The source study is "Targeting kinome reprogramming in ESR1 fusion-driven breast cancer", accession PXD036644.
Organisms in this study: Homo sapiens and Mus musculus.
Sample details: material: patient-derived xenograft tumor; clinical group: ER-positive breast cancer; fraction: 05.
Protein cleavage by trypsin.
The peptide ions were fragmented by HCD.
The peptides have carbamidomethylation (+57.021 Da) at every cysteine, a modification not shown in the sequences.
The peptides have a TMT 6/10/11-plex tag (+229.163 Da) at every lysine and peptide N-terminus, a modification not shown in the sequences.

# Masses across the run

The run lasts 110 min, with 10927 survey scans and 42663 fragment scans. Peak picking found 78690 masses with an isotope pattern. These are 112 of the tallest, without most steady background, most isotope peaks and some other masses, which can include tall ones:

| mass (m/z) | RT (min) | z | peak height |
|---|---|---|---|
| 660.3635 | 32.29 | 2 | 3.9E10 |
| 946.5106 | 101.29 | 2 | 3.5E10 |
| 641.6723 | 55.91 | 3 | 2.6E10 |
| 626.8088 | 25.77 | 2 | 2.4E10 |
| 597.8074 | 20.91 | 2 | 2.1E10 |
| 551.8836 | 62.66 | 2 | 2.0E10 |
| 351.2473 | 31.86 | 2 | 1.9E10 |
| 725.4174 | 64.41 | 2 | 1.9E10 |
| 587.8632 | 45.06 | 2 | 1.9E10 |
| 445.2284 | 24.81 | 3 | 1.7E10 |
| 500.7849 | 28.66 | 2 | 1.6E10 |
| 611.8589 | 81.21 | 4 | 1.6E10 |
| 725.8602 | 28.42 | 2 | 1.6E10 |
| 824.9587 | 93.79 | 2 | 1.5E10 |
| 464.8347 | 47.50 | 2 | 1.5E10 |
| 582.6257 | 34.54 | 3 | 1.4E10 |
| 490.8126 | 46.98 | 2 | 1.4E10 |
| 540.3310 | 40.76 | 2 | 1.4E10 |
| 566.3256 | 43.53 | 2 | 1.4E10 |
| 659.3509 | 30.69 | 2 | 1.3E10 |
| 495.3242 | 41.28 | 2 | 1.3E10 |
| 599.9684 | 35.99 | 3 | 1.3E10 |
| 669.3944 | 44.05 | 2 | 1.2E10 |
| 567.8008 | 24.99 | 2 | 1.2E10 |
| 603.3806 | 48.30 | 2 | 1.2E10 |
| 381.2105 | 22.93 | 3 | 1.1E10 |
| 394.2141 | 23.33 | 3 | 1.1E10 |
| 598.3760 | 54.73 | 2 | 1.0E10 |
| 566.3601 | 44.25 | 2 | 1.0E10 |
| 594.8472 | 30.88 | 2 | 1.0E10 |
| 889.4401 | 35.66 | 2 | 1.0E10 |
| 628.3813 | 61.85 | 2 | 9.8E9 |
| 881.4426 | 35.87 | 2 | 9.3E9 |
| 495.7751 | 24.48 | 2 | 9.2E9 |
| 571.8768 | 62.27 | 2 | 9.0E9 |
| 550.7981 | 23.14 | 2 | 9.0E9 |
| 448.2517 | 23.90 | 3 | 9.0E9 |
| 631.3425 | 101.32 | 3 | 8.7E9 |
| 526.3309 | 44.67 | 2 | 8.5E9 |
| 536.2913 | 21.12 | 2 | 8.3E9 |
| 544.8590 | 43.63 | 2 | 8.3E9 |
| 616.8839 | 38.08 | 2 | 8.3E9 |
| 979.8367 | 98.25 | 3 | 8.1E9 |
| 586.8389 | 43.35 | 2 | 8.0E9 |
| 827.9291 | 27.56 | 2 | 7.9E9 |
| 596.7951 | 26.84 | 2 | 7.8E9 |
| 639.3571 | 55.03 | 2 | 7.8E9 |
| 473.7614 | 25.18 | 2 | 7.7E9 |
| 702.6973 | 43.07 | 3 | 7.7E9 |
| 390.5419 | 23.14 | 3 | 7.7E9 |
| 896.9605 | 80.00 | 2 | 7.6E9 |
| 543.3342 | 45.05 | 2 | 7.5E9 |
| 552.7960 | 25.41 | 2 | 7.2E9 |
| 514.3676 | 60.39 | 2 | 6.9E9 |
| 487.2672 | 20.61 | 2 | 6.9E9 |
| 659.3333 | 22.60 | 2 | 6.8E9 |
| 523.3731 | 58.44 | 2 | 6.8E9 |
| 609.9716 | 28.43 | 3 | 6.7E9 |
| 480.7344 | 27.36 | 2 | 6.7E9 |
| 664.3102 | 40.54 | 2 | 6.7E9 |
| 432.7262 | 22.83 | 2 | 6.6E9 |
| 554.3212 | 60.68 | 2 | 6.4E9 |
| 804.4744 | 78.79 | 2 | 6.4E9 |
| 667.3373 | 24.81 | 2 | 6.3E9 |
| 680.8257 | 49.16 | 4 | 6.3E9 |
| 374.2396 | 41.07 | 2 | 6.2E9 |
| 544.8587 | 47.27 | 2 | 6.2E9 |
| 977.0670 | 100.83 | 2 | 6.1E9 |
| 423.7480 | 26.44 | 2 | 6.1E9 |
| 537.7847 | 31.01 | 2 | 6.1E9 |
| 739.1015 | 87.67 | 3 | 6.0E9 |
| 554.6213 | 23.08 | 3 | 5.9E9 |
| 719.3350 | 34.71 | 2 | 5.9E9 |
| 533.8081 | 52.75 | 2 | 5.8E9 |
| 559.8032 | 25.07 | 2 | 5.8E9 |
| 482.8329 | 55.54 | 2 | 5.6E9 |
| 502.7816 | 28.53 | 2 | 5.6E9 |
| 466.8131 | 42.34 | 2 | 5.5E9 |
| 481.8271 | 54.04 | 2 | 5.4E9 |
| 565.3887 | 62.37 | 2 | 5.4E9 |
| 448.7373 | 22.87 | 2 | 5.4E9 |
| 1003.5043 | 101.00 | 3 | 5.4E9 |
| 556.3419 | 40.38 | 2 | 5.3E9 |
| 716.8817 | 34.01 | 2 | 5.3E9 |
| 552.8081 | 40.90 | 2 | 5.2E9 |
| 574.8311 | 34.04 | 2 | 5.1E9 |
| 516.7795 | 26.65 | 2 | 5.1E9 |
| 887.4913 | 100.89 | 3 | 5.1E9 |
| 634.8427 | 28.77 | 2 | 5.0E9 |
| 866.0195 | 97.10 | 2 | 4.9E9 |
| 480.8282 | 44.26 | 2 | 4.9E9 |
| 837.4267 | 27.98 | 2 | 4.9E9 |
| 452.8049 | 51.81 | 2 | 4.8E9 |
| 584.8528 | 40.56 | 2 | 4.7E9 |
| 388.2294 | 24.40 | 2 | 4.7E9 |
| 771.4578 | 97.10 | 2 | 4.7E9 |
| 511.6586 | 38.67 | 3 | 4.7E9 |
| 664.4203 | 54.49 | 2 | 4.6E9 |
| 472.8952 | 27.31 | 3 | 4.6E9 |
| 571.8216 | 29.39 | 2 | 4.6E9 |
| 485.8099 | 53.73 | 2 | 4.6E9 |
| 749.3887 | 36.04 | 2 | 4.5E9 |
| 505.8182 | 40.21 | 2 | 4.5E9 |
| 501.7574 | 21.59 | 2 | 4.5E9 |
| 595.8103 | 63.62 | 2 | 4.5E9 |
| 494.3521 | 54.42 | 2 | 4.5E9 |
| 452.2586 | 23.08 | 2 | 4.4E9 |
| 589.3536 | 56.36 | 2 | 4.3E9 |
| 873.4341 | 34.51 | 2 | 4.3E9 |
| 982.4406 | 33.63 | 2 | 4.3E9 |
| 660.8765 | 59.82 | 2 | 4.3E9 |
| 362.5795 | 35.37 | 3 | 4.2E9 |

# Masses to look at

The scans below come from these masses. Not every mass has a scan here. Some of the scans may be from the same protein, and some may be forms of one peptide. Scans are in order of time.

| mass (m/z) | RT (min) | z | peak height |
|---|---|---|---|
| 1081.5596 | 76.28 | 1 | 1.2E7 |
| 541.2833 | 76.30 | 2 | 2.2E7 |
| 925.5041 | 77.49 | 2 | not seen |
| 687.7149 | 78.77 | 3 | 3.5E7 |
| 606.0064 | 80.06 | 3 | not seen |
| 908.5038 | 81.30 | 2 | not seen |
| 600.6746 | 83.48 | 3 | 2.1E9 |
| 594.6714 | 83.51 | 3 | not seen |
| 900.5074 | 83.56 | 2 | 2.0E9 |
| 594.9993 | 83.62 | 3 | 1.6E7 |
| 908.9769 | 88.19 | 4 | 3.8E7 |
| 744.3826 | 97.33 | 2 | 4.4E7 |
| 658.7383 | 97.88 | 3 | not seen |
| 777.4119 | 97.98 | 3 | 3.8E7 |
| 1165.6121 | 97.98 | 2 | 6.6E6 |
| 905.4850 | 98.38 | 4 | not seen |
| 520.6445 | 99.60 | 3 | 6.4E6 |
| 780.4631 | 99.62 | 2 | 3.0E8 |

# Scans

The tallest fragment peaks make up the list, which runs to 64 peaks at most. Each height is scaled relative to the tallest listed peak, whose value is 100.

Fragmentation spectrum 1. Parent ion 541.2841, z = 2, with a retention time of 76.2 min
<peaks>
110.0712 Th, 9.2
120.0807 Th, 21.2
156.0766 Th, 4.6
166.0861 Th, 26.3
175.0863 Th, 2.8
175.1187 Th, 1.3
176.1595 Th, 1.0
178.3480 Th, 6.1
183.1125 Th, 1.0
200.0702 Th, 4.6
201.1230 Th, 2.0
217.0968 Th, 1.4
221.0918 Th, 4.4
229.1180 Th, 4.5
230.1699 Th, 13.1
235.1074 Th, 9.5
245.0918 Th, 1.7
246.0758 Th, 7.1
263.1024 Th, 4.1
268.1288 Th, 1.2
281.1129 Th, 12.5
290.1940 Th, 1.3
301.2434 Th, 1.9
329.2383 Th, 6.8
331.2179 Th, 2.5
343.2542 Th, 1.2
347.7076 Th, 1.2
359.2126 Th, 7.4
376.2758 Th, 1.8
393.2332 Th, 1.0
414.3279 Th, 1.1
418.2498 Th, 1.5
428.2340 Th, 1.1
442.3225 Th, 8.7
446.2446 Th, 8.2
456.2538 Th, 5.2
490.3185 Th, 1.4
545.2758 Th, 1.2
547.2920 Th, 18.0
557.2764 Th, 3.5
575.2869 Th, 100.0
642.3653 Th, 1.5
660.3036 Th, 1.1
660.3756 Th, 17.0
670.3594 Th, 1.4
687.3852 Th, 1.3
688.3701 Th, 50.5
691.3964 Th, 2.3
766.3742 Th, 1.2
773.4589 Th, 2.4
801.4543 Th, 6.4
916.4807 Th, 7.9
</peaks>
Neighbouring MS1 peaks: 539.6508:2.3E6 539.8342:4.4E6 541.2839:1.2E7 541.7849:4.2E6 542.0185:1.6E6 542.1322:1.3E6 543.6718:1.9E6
Fragment matches:
ion	m/z
immonium F	120.0807
y1	166.0861
internal-ID-CO	201.1230
internal-ID	229.1180
tag ion	230.1699
y2-H2O	263.1024
y2	281.1129
a1	331.2179
b1	359.2126
a2	418.2498
b2-H2O	428.2340
b2	446.2446
a3	547.2920
b3-H2O	557.2764
b3	575.2869
a4	660.3756
b4-H2O	670.3594
b4	688.3701
a5	773.4589
b5	801.4543
b6	916.4807
Leading candidate: ESEIIDF
ID confidence: secure
Source protein: Small ribosomal subunit protein uS5 (RPS2, P15880)

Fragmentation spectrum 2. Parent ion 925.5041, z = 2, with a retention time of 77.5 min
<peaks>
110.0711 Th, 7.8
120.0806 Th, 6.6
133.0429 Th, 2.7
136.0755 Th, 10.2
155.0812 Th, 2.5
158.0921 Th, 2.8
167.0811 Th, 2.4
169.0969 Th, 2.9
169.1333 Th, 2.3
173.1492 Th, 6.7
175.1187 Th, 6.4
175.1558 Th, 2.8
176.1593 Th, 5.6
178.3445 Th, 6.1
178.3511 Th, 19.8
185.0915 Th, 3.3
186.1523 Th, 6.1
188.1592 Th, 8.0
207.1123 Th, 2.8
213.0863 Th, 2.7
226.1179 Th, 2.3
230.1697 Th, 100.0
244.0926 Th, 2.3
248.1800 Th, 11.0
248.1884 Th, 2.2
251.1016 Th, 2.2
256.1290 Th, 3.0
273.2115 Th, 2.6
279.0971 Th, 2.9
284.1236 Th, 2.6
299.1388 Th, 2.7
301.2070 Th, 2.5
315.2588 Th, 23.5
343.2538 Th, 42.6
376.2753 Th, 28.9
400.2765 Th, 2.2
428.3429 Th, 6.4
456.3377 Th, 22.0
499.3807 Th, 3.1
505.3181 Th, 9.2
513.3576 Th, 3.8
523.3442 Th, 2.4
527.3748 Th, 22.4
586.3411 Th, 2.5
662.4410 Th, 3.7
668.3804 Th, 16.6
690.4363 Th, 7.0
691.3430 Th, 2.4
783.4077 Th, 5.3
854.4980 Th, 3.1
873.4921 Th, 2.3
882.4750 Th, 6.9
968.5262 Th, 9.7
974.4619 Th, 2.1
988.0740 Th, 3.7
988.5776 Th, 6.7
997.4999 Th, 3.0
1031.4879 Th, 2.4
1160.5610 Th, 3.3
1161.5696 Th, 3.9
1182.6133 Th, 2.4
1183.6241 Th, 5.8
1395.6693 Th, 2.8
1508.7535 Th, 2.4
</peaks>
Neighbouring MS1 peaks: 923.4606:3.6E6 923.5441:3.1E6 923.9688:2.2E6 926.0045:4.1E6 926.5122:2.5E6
Fragment matches:
ion	m/z
immonium Y	136.0755
tag ion	230.1697
internal-YD-CO	251.1016
internal-YD	279.0971
a1	315.2588
b1	343.2538
y1	376.2753
a2	428.3429
b2	456.3377
a3	499.3807
y2	505.3181
b3	527.3748
a4	662.4410
y3	668.3804
b4	690.4363
y4	783.4077
y5	882.4750
b6	968.5262
y6	997.4999
y7	1160.5610
y7 isotope	1161.5696
b8	1182.6133
Leading candidate: LIAYYDVDYEK
ID confidence: secure
Source protein: Protein disulfide-isomerase A3 (PDIA3, P30101)

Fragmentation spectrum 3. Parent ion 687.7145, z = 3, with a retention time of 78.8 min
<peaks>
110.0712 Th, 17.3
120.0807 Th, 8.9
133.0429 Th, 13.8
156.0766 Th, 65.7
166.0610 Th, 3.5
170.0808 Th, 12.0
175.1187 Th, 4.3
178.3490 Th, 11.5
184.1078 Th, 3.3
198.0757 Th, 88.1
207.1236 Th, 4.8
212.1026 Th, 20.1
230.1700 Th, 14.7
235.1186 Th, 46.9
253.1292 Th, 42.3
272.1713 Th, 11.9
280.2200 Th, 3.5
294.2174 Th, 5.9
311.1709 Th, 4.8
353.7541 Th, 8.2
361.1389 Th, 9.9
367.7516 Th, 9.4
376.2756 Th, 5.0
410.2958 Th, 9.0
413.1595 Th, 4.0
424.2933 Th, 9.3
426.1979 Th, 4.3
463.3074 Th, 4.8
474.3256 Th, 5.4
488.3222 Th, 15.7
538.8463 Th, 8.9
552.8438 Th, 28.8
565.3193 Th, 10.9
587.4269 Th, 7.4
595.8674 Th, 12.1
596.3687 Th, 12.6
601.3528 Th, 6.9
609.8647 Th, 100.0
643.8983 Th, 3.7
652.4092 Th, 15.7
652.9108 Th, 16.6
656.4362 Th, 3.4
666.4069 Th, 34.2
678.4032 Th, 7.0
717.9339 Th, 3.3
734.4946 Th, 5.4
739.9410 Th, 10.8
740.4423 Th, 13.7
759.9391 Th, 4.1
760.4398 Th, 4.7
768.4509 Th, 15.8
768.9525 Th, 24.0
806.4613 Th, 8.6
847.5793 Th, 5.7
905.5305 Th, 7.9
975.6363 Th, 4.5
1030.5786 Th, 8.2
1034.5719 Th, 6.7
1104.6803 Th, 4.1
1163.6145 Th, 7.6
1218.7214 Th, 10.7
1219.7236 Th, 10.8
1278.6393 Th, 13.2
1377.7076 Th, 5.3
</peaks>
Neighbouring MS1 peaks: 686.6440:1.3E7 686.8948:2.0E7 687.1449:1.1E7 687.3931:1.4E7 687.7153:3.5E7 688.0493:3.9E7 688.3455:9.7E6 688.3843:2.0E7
Fragment matches:
ion	m/z
immonium H	110.0712
immonium F	120.0807
immonium C(cam)	133.0429
y1	156.0766
tag ion	230.1700
y2-H2O	235.1186
y2	253.1292
b1(2+)	294.2174
b2(2+)	367.7516
y3	413.1595
b3(2+)	424.2933
b4(2+)	488.3222
b5(2+)	552.8438
b1	587.4269
b6-NH3(2+)	601.3528
b6(2+)	609.8647
b7(2+)	666.4069
b2	734.4946
b8(2+)	739.9410
b8(2+) isotope	740.4423
b9-NH3(2+)	759.9391
b9-NH3(2+) isotope	760.4398
b9(2+)	768.4509
b9(2+) isotope	768.9525
b3	847.5793
b4	975.6363
b5	1104.6803
b6	1218.7214
b6 isotope	1219.7236
Leading candidate: KFIQENIFGICPH
ID confidence: secure
Source protein: Protein disulfide-isomerase A3 (PDIA3, P30101)

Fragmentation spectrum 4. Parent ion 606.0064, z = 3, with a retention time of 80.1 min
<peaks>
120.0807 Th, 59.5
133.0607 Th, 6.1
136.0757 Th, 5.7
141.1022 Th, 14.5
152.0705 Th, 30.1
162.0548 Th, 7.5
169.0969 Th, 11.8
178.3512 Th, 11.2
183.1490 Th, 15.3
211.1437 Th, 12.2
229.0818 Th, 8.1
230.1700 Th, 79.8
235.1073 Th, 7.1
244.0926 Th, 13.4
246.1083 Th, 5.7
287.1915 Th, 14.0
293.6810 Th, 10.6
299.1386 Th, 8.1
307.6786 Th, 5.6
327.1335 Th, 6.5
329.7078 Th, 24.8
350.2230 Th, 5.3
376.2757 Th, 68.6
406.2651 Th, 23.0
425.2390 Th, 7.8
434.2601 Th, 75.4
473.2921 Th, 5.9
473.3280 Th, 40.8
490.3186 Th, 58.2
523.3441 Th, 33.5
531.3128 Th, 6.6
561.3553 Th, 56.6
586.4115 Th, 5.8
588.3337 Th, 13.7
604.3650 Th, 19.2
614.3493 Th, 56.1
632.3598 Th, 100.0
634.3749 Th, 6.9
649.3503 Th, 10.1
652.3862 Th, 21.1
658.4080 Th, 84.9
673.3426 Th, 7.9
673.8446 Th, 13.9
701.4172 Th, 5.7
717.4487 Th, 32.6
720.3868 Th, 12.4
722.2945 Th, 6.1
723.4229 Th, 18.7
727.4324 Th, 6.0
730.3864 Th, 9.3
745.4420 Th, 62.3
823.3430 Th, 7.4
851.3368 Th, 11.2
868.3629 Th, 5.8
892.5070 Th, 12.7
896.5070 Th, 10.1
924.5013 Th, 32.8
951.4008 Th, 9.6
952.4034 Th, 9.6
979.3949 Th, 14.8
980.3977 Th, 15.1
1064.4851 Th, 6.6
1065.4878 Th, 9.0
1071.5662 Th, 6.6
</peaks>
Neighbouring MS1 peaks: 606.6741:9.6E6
Fragment matches: no assignments
Leading candidate: no confident match

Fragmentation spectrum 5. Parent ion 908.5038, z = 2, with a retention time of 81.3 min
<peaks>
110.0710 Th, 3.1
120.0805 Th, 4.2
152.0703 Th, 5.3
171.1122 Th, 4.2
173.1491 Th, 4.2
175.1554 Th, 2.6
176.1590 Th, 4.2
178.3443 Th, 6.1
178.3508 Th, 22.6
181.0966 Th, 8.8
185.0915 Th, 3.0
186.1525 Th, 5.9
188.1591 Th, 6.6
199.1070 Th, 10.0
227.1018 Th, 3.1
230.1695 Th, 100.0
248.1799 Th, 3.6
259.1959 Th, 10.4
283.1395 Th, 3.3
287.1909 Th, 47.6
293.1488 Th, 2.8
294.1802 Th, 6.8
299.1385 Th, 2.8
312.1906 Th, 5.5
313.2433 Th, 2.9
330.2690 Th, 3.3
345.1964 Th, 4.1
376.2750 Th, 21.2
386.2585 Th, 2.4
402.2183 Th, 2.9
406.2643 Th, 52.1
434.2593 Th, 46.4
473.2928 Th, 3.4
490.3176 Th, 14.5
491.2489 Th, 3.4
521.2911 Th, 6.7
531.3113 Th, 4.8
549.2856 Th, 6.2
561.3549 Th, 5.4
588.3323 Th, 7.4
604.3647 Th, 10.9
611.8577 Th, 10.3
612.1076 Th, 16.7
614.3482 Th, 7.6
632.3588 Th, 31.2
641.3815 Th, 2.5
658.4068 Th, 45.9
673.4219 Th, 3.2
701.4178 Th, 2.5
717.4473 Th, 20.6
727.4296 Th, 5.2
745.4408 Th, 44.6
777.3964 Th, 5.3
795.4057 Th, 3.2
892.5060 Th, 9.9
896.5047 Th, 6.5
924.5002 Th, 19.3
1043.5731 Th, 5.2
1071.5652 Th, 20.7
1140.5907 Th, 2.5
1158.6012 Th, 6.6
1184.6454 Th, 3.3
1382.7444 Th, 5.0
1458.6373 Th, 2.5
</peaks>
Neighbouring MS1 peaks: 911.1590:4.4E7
Fragment matches: no assignments
Leading candidate: unknown

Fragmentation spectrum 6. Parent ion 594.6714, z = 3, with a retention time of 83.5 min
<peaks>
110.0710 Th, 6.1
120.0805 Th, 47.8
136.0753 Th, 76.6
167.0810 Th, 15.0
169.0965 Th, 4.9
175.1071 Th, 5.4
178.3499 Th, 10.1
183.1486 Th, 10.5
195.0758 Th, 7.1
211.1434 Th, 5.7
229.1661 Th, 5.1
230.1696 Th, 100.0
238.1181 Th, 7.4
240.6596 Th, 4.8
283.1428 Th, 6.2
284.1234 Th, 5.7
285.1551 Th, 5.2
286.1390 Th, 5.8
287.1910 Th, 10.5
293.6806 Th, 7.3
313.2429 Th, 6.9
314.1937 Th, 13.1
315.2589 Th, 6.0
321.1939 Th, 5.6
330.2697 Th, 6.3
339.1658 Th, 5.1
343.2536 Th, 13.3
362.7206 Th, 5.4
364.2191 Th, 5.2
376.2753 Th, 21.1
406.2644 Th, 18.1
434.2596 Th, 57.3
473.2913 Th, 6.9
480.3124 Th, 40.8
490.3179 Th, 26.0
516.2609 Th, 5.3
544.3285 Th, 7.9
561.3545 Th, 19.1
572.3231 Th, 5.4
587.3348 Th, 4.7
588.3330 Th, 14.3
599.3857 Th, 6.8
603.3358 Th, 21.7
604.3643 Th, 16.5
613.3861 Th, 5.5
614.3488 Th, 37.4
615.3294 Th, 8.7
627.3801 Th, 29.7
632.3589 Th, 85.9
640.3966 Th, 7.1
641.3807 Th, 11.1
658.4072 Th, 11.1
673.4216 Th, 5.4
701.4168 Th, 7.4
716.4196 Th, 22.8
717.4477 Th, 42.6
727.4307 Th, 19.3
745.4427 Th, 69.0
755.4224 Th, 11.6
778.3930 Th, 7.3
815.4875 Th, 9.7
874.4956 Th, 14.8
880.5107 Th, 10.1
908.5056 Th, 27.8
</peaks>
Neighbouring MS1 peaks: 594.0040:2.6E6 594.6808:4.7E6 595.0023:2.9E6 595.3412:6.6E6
Fragment matches:
ion	m/z
immonium F	120.0805
immonium Y	136.0753
internal-S[-18.0106]P	167.0810
internal-PA	169.0965
tag ion	230.1696
internal-S[-18.0106]PA	238.1181
b1	287.1910
y4-NH3(2+)	321.1939
y5(2+)	364.2191
y1	376.2753
a2	406.2644
b2	434.2596
y2-NH3	473.2913
y2	490.3179
y3-NH3	544.3285
y3	561.3545
a4	604.3643
b4-H2O	614.3488
b4	632.3589
y4-H2O	640.3966
y4-NH3	641.3807
y4	658.4072
a5	717.4477
y5	727.4307
b5	745.4427
y6	874.4956
a6	880.5107
b6	908.5056
Leading candidate: GFPTIYFS[-18.0106]PANK
ID confidence: probable
Source protein: Protein disulfide-isomerase A3 (PDIA3, P30101)

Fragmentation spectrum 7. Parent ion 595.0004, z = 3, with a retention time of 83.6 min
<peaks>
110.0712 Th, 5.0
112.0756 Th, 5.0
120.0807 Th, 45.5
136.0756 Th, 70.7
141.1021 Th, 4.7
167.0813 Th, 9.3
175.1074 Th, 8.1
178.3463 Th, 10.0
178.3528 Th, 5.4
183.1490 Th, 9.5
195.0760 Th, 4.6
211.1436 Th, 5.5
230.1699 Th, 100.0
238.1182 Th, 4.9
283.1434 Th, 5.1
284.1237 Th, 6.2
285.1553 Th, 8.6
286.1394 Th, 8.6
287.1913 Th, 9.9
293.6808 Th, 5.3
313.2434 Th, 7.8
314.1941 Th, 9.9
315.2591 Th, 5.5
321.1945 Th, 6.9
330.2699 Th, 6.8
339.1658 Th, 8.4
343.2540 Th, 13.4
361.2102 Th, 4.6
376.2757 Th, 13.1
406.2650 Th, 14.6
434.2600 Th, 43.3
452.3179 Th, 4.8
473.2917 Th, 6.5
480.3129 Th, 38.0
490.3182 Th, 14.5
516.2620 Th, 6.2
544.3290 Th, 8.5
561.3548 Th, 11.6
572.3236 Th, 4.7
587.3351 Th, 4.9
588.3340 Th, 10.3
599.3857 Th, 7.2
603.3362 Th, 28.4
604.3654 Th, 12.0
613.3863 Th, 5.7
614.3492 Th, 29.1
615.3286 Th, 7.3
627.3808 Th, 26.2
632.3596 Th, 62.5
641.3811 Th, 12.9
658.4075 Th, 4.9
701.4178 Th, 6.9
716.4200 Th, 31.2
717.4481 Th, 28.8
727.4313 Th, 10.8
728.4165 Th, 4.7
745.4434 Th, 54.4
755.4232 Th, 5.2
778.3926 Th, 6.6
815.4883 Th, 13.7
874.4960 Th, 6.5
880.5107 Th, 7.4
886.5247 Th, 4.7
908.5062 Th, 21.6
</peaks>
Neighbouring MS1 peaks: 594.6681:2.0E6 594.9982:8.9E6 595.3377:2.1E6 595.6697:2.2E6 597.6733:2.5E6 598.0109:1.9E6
Fragment matches: no assignments
Leading candidate: not identified

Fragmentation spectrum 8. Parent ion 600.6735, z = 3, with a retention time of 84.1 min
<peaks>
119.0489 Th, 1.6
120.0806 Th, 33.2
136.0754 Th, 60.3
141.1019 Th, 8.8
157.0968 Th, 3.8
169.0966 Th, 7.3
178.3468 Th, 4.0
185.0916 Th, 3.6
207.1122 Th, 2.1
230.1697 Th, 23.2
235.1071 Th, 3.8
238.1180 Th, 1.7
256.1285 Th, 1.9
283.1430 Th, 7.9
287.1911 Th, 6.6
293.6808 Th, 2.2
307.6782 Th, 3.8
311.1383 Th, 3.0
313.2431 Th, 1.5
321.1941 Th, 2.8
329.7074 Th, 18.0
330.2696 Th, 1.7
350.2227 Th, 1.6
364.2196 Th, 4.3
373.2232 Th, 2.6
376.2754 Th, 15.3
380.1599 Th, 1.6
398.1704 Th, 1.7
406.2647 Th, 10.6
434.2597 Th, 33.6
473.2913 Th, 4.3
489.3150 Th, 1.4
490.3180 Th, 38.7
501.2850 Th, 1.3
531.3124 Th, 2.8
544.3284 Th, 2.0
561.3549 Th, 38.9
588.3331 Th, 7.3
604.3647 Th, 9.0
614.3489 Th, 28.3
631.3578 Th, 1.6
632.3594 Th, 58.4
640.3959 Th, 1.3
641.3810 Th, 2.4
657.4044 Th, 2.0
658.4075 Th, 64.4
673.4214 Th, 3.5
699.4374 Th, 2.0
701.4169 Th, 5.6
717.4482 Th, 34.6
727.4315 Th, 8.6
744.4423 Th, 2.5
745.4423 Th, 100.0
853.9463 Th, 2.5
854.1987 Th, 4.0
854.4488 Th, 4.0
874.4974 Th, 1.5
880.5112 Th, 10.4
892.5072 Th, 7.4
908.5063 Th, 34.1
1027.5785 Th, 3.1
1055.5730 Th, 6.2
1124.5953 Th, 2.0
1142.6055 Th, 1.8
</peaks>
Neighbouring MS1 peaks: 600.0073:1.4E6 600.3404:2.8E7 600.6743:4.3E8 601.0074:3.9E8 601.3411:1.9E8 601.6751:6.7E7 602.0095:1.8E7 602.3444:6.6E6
Against scan 6, the neutral mass is about 18.01 Da heavier. Shared peaks include that scan's b2, b4, b5, b6, y1, y2, y3 and y4. Moved by the same mass, divided by the ion's charge: that scan's y5(2+) to 373.2232, y6 to 892.5072.
Fragment matches:
ion	m/z
immonium F	120.0806
immonium Y	136.0754
internal-PA-CO	141.1019
internal-SP-CO	157.0968
internal-PA	169.0966
internal-SP	185.0916
internal-FS-CO	207.1122
tag ion	230.1697
internal-FS	235.1071
internal-SPA-H2O	238.1180
internal-SPA	256.1285
internal-YF-CO	283.1430
b1	287.1911
internal-YF	311.1383
y4-NH3(2+)	321.1941
y4(2+)	329.7074
y5-H2O(2+)	364.2196
y5(2+)	373.2232
y1	376.2754
internal-YFS-H2O	380.1599
internal-YFS	398.1704
a2	406.2647
b2	434.2597
y2-NH3	473.2913
y2	490.3180
b3	531.3124
y3-NH3	544.3284
y3	561.3549
a4	604.3647
b4-H2O	614.3489
b4	632.3594
y4-H2O	640.3959
y4-NH3	641.3810
y4	658.4075
a5	717.4482
b5-H2O	727.4315
b5	745.4423
y6-H2O	874.4974
a6	880.5112
y6	892.5072
b6	908.5063
a7	1027.5785
b7	1055.5730
b8-H2O	1124.5953
b8	1142.6055
Leading candidate: GFPTIYFSPANK
ID confidence: secure
Source protein: Protein disulfide-isomerase A3 (PDIA3, P30101)

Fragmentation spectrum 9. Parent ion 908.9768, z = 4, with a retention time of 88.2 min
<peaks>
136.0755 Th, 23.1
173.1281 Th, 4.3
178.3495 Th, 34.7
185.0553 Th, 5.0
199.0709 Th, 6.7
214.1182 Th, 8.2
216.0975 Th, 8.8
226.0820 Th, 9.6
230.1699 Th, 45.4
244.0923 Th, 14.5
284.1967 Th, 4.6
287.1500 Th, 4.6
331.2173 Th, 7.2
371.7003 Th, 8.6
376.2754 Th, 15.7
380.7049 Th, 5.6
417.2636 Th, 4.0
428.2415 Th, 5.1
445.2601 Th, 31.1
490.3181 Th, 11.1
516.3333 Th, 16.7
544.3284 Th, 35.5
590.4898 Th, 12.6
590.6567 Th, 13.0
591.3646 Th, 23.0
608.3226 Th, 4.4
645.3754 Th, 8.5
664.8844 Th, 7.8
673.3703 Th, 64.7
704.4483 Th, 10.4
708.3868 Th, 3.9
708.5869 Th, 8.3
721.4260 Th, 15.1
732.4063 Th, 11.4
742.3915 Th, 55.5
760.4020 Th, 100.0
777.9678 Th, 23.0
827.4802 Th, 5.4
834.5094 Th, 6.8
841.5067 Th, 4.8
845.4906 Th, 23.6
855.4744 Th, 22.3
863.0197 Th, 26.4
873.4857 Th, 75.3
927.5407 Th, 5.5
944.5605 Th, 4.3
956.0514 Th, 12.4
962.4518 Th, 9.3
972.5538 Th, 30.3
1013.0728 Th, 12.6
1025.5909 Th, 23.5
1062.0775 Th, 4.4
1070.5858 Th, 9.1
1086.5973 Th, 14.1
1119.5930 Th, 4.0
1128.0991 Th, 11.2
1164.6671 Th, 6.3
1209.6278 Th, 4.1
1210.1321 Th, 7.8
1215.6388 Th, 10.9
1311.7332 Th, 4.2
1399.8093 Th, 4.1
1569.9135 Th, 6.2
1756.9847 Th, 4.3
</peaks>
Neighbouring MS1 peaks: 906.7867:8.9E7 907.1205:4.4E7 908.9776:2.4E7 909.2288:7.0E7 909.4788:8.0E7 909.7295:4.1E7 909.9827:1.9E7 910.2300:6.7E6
Fragment matches:
ion	m/z
immonium Y	136.0755
internal-NV	214.1182
internal-TN	216.0975
internal-NE-H2O	226.0820
tag ion	230.1699
internal-NE	244.0923
internal-GII	284.1967
b1	331.2173
y1	376.2754
a2	417.2636
b2	445.2601
y2	490.3181
a3	516.3333
b3	544.3284
y3	591.3646
a4	645.3754
y9(2+)	664.8844
b4	673.3703
y4	704.4483
y10(2+)	721.4260
a5	732.4063
b5-H2O	742.3915
b5	760.4020
y11(2+)	777.9678
y12(2+)	834.5094
y5	841.5067
a6	845.4906
b6-H2O	855.4744
y13(2+)	863.0197
b6	873.4857
y14(2+)	927.5407
a7	944.5605
y15(2+)	956.0514
b7	972.5538
y16(2+)	1013.0728
y7	1025.5909
y17-NH3(2+)	1062.0775
y17(2+)	1070.5858
b8	1086.5973
y18-NH3(2+)	1119.5930
y18(2+)	1128.0991
y8-NH3	1164.6671
y19(2+)	1209.6278
y19(2+) isotope	1210.1321
b9	1215.6388
y9-NH3	1311.7332
Leading candidate: TNVESLVNEYDDNGEGIILFRPSHLTNK
ID confidence: secure
Source protein: Protein disulfide-isomerase A3 (PDIA3, P30101)

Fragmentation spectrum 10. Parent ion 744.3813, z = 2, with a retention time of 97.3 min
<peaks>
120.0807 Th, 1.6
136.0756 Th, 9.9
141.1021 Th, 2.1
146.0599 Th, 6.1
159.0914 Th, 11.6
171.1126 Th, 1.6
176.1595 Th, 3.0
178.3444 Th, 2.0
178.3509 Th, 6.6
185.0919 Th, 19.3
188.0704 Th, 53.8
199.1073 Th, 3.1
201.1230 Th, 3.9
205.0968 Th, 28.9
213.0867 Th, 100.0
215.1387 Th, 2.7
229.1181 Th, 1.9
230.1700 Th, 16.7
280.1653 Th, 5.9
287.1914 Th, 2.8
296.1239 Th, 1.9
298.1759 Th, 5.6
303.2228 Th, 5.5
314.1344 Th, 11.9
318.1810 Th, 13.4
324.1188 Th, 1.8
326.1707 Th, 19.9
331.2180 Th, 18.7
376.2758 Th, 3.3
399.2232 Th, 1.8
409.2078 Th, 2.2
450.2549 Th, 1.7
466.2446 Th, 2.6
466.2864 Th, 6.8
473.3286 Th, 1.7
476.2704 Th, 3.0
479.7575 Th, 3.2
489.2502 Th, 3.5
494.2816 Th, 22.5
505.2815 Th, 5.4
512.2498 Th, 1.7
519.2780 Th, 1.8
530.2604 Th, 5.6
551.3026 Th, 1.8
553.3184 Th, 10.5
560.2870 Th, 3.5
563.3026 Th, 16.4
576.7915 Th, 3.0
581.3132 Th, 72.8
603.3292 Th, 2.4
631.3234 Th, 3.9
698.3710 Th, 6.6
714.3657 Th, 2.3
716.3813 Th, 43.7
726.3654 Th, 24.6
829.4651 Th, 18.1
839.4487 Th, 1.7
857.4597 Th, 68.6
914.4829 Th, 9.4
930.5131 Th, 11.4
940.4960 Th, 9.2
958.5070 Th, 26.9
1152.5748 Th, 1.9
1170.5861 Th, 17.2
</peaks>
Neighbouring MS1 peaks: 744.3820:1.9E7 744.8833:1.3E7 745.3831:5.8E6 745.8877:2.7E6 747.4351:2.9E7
Fragment matches:
ion	m/z
immonium Y	136.0756
immonium W	159.0914
internal-TP-CO	171.1126
internal-PD-CO	185.0919
internal-TP	199.1073
internal-DL-CO	201.1230
y1	205.0968
internal-PD	213.0867
internal-LT	215.1387
internal-DL	229.1181
tag ion	230.1700
internal-TPD-H2O	296.1239
a1	303.2228
internal-TPD	314.1344
y2	318.1810
internal-PDL	326.1707
b1	331.2180
a2	466.2864
b2-H2O	476.2704
b2	494.2816
y4-H2O	512.2498
y4	530.2604
a3	553.3184
b3-H2O	563.3026
b3	581.3132
b4-H2O	726.3654
a5	829.4651
b5-H2O	839.4487
b5	857.4597
a6	930.5131
b6-H2O	940.4960
b6	958.5070
b8-H2O	1152.5748
b8	1170.5861
Leading candidate: TYSYLTPDLW
ID confidence: secure
Source protein: Small ribosomal subunit protein uS5 (RPS2, P15880)

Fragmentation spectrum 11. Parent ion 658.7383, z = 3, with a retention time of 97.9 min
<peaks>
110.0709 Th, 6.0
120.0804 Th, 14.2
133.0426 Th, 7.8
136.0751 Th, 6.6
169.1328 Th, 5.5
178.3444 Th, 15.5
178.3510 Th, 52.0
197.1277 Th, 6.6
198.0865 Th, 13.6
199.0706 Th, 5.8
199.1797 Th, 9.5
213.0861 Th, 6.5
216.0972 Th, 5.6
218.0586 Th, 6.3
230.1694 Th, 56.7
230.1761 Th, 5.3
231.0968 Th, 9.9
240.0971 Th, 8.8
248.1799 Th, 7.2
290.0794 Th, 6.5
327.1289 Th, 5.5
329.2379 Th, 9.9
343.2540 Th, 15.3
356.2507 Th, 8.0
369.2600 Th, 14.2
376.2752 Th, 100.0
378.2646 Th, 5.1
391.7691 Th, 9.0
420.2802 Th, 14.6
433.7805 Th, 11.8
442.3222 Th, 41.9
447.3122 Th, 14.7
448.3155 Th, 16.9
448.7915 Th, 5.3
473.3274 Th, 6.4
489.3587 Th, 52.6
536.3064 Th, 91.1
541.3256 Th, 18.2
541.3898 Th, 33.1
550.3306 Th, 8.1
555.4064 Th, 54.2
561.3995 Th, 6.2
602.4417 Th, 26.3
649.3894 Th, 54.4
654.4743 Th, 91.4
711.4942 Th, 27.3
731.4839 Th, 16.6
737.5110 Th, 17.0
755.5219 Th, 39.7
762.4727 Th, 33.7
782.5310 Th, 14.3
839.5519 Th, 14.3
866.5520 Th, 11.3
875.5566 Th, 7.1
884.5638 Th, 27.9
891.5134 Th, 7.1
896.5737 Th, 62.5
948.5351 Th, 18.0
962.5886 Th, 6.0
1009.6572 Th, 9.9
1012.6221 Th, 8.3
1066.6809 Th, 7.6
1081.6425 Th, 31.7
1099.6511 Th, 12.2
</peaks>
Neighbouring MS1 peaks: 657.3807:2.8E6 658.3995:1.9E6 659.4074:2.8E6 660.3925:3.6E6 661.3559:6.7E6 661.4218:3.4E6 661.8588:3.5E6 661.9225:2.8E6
Fragment matches:
ion	m/z
immonium C(cam)	133.0426
internal-QS-H2O	198.0865
internal-TE-H2O	213.0861
internal-QS	216.0972
tag ion	230.1694
internal-TE	231.0968
b1	343.2540
y1	376.2752
b2	442.3222
y2	536.3064
b3	555.4064
y3	649.3894
b4	654.4743
b5-H2O	737.5110
b5	755.5219
y4	762.4727
b6-H2O	866.5520
y5	875.5566
b6	884.5638
y6	962.5886
b7	1012.6221
b8-H2O	1081.6425
b8	1099.6511
Leading candidate: LVLVTEQSLLICK
ID confidence: secure
Source protein: Tumor protein p63-regulated gene 1-like protein (TPRG1L, Q5T0D9)

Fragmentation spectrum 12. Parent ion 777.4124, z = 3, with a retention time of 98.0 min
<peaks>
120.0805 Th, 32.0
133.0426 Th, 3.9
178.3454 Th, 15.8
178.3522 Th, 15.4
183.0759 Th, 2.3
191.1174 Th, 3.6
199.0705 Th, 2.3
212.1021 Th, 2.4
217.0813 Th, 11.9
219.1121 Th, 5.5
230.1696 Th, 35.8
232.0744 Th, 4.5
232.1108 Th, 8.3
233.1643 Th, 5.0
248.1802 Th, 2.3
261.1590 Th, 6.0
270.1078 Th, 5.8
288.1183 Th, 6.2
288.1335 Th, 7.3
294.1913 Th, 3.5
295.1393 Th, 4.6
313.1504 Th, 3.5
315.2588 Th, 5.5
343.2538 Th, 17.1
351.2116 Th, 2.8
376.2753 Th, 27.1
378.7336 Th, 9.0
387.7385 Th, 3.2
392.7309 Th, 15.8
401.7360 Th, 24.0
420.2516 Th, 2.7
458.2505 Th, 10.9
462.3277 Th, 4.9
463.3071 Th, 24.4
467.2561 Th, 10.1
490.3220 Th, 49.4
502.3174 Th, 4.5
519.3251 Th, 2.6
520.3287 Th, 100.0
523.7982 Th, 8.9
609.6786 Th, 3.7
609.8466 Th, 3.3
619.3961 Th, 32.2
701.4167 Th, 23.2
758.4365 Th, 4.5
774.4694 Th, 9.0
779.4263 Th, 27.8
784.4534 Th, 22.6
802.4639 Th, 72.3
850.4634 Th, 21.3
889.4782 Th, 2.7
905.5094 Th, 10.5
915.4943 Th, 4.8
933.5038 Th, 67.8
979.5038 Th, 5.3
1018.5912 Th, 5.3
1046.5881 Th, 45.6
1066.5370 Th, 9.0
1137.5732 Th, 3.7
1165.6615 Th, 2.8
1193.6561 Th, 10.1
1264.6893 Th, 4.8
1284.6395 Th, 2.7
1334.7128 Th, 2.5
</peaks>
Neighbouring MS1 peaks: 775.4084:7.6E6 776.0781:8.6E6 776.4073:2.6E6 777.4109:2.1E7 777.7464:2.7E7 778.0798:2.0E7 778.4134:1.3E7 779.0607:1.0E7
Fragment matches:
ion	m/z
immonium F	120.0805
immonium C(cam)	133.0426
internal-FA-CO	191.1174
internal-SE-H2O	199.0705
internal-PN	212.1021
internal-SE	217.0813
internal-FA	219.1121
tag ion	230.1696
internal-AC	232.0744
internal-LF-CO	233.1643
internal-LF	261.1590
internal-ASE-H2O	270.1078
internal-ASE	288.1183
internal-PNT-H2O	295.1393
internal-PNT	313.1504
a1	315.2588
b1	343.2538
y1	376.2753
a2	462.3277
y2	463.3071
b2	490.3220
y3-H2O	502.3174
y3	520.3287
y4	619.3961
b4	701.4167
a5	774.4694
y5	779.4263
b5-H2O	784.4534
b5	802.4639
y6	850.4634
a6	905.5094
b6-H2O	915.4943
b6	933.5038
y7	979.5038
a7	1018.5912
b7	1046.5881
y8	1066.5370
y9	1137.5732
a8	1165.6615
b8	1193.6561
b9	1264.6893
y10	1284.6395
Leading candidate: LFPNTMLFASEACVGSK
ID confidence: secure
Source protein: Lysosomal acid glucosylceramidase (GBA1, P04062)

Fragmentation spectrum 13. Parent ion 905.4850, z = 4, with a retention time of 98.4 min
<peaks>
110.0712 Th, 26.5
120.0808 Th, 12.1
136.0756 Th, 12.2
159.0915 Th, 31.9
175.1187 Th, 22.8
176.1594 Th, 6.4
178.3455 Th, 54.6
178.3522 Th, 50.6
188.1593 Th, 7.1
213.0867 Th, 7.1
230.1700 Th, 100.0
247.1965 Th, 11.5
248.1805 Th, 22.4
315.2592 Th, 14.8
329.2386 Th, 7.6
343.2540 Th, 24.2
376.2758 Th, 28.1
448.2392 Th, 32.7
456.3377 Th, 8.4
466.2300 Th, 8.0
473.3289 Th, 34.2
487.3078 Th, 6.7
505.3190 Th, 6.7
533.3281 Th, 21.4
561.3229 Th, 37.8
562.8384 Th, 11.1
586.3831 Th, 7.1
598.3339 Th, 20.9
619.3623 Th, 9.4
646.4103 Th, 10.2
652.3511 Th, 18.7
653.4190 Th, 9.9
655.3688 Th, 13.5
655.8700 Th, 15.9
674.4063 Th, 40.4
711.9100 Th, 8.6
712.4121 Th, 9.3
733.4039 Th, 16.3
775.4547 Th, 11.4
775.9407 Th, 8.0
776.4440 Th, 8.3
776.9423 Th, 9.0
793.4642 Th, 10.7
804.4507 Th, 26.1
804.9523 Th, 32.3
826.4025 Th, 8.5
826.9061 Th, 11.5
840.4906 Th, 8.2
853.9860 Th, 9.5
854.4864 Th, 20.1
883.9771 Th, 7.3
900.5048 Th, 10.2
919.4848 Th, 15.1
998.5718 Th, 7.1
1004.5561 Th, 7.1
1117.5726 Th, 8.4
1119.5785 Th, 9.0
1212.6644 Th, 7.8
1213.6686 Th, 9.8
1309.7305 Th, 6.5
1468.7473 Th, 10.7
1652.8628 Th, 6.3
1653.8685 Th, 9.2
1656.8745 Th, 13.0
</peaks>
Fragment matches:
ion	m/z
immonium H	110.0712
immonium W	159.0915
tag ion	230.1700
b1	329.2386
y1	376.2758
y2-H2O	487.3078
y2	505.3190
y3	619.3623
b10(2+)	655.3688
b10(2+) isotope	655.8700
b11(2+)	711.9100
b11(2+) isotope	712.4121
y4	733.4039
b12(2+)	775.9407
b12(2+) isotope	776.4440
b12(2+) 2nd isotope	776.9423
b13(2+)	804.4507
b13(2+) isotope	804.9523
b14(2+)	853.9860
y5	919.4848
b10	1309.7305
y23(2+)	1468.7473
Leading candidate: VVVRPVEDGEIQGVWLLTEVDHWNNEK
ID confidence: probable
Source protein: Tumor protein p63-regulated gene 1-like protein (TPRG1L, Q5T0D9)

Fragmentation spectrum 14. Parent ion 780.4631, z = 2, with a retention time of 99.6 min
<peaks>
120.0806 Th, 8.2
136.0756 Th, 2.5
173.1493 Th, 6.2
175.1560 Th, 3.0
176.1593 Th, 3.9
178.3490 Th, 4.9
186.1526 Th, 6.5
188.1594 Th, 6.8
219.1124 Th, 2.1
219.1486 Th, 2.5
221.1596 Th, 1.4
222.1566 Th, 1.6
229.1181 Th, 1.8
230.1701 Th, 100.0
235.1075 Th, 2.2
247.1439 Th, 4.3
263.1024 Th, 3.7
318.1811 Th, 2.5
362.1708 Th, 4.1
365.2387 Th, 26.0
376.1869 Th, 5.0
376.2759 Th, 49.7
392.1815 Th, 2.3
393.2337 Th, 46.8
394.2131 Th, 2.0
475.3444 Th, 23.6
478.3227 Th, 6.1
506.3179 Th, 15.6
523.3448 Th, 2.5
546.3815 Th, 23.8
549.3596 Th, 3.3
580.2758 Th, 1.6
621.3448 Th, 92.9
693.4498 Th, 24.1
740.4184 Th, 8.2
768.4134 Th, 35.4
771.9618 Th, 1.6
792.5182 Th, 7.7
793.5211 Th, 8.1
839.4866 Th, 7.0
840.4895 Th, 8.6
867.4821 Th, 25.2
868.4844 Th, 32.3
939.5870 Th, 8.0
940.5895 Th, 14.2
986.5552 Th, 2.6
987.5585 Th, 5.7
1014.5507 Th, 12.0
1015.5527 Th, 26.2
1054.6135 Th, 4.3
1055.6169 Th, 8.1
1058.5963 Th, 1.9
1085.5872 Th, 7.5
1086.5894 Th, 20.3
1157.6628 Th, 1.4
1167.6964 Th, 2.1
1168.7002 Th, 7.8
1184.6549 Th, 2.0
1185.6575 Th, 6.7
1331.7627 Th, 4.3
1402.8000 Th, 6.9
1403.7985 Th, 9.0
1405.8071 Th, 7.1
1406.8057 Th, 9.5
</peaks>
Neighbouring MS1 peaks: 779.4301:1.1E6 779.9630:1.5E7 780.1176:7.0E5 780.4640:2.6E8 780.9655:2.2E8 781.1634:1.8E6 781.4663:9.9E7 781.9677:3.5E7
Fragment matches:
ion	m/z
immonium F	120.0806
immonium Y	136.0756
internal-FA	219.1124
internal-FV-CO	219.1486
internal-LD	229.1181
tag ion	230.1701
internal-DF-CO	235.1075
internal-FV	247.1439
internal-DF	263.1024
internal-VFA	318.1811
internal-DFV	362.1708
a1	365.2387
internal-LDF	376.1869
y1	376.2759
b1	393.2337
internal-FVF	394.2131
y2	475.3444
a2	478.3227
b2	506.3179
y3	546.3815
b3	621.3448
y4	693.4498
a4	740.4184
b4	768.4134
y5	792.5182
a5	839.4866
b5	867.4821
y6	939.5870
a6	986.5552
b6	1014.5507
y7	1054.6135
b7	1085.5872
y8	1167.6964
b8	1184.6549
Leading candidate: YLDFVFAVK
ID confidence: secure
Source protein: Lysosome-associated membrane glycoprotein 2 (LAMP2, P13473)

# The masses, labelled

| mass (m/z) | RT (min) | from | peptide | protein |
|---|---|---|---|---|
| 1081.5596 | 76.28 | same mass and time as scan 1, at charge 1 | ESEIIDF | RPS2 |
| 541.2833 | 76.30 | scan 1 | ESEIIDF | RPS2 |
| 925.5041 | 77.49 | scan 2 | LIAYYDVDYEK | PDIA3 |
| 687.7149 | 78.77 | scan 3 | KFIQENIFGICPH | PDIA3 |
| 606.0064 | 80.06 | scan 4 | unlabelled | - |
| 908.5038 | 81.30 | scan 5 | unlabelled | - |
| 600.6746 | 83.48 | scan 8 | GFPTIYFSPANK | PDIA3 |
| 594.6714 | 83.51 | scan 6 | GFPTIYFS[-18.0106]PANK | PDIA3 |
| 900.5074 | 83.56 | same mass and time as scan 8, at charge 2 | GFPTIYFSPANK | PDIA3 |
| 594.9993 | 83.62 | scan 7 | unlabelled | - |
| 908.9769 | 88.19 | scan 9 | TNVESLVNEYDDNGEGIILFRPSHLTNK | PDIA3 |
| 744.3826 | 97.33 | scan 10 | TYSYLTPDLW | RPS2 |
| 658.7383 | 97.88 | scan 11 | LVLVTEQSLLICK | TPRG1L |
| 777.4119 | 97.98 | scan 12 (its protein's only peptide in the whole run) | LFPNTMLFASEACVGSK | GBA1 (rests on one peptide) |
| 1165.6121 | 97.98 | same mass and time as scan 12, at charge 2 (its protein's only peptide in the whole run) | LFPNTMLFASEACVGSK | GBA1 (rests on one peptide) |
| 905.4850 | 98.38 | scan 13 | VVVRPVEDGEIQGVWLLTEVDHWNNEK | TPRG1L |
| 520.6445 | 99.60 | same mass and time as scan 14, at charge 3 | YLDFVFAVK | LAMP2 |
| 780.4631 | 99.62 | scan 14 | YLDFVFAVK | LAMP2 |

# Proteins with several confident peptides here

- Scans 1 and 10: 2 peptides of Small ribosomal subunit protein uS5 (RPS2, P15880). These scans cover residues 90-96 and 247-256 of its 293 residues.
- Scans 2, 3, 6, 8 and 9: 4 peptides of Protein disulfide-isomerase A3 (PDIA3, P30101). These scans cover residues 187-214, 234-246, 261-271 and 449-460 of its 505 residues.
- Scans 11 and 13: 2 peptides of Tumor protein p63-regulated gene 1-like protein (TPRG1L, Q5T0D9). These scans cover residues 80-106 and 109-121 of its 272 residues.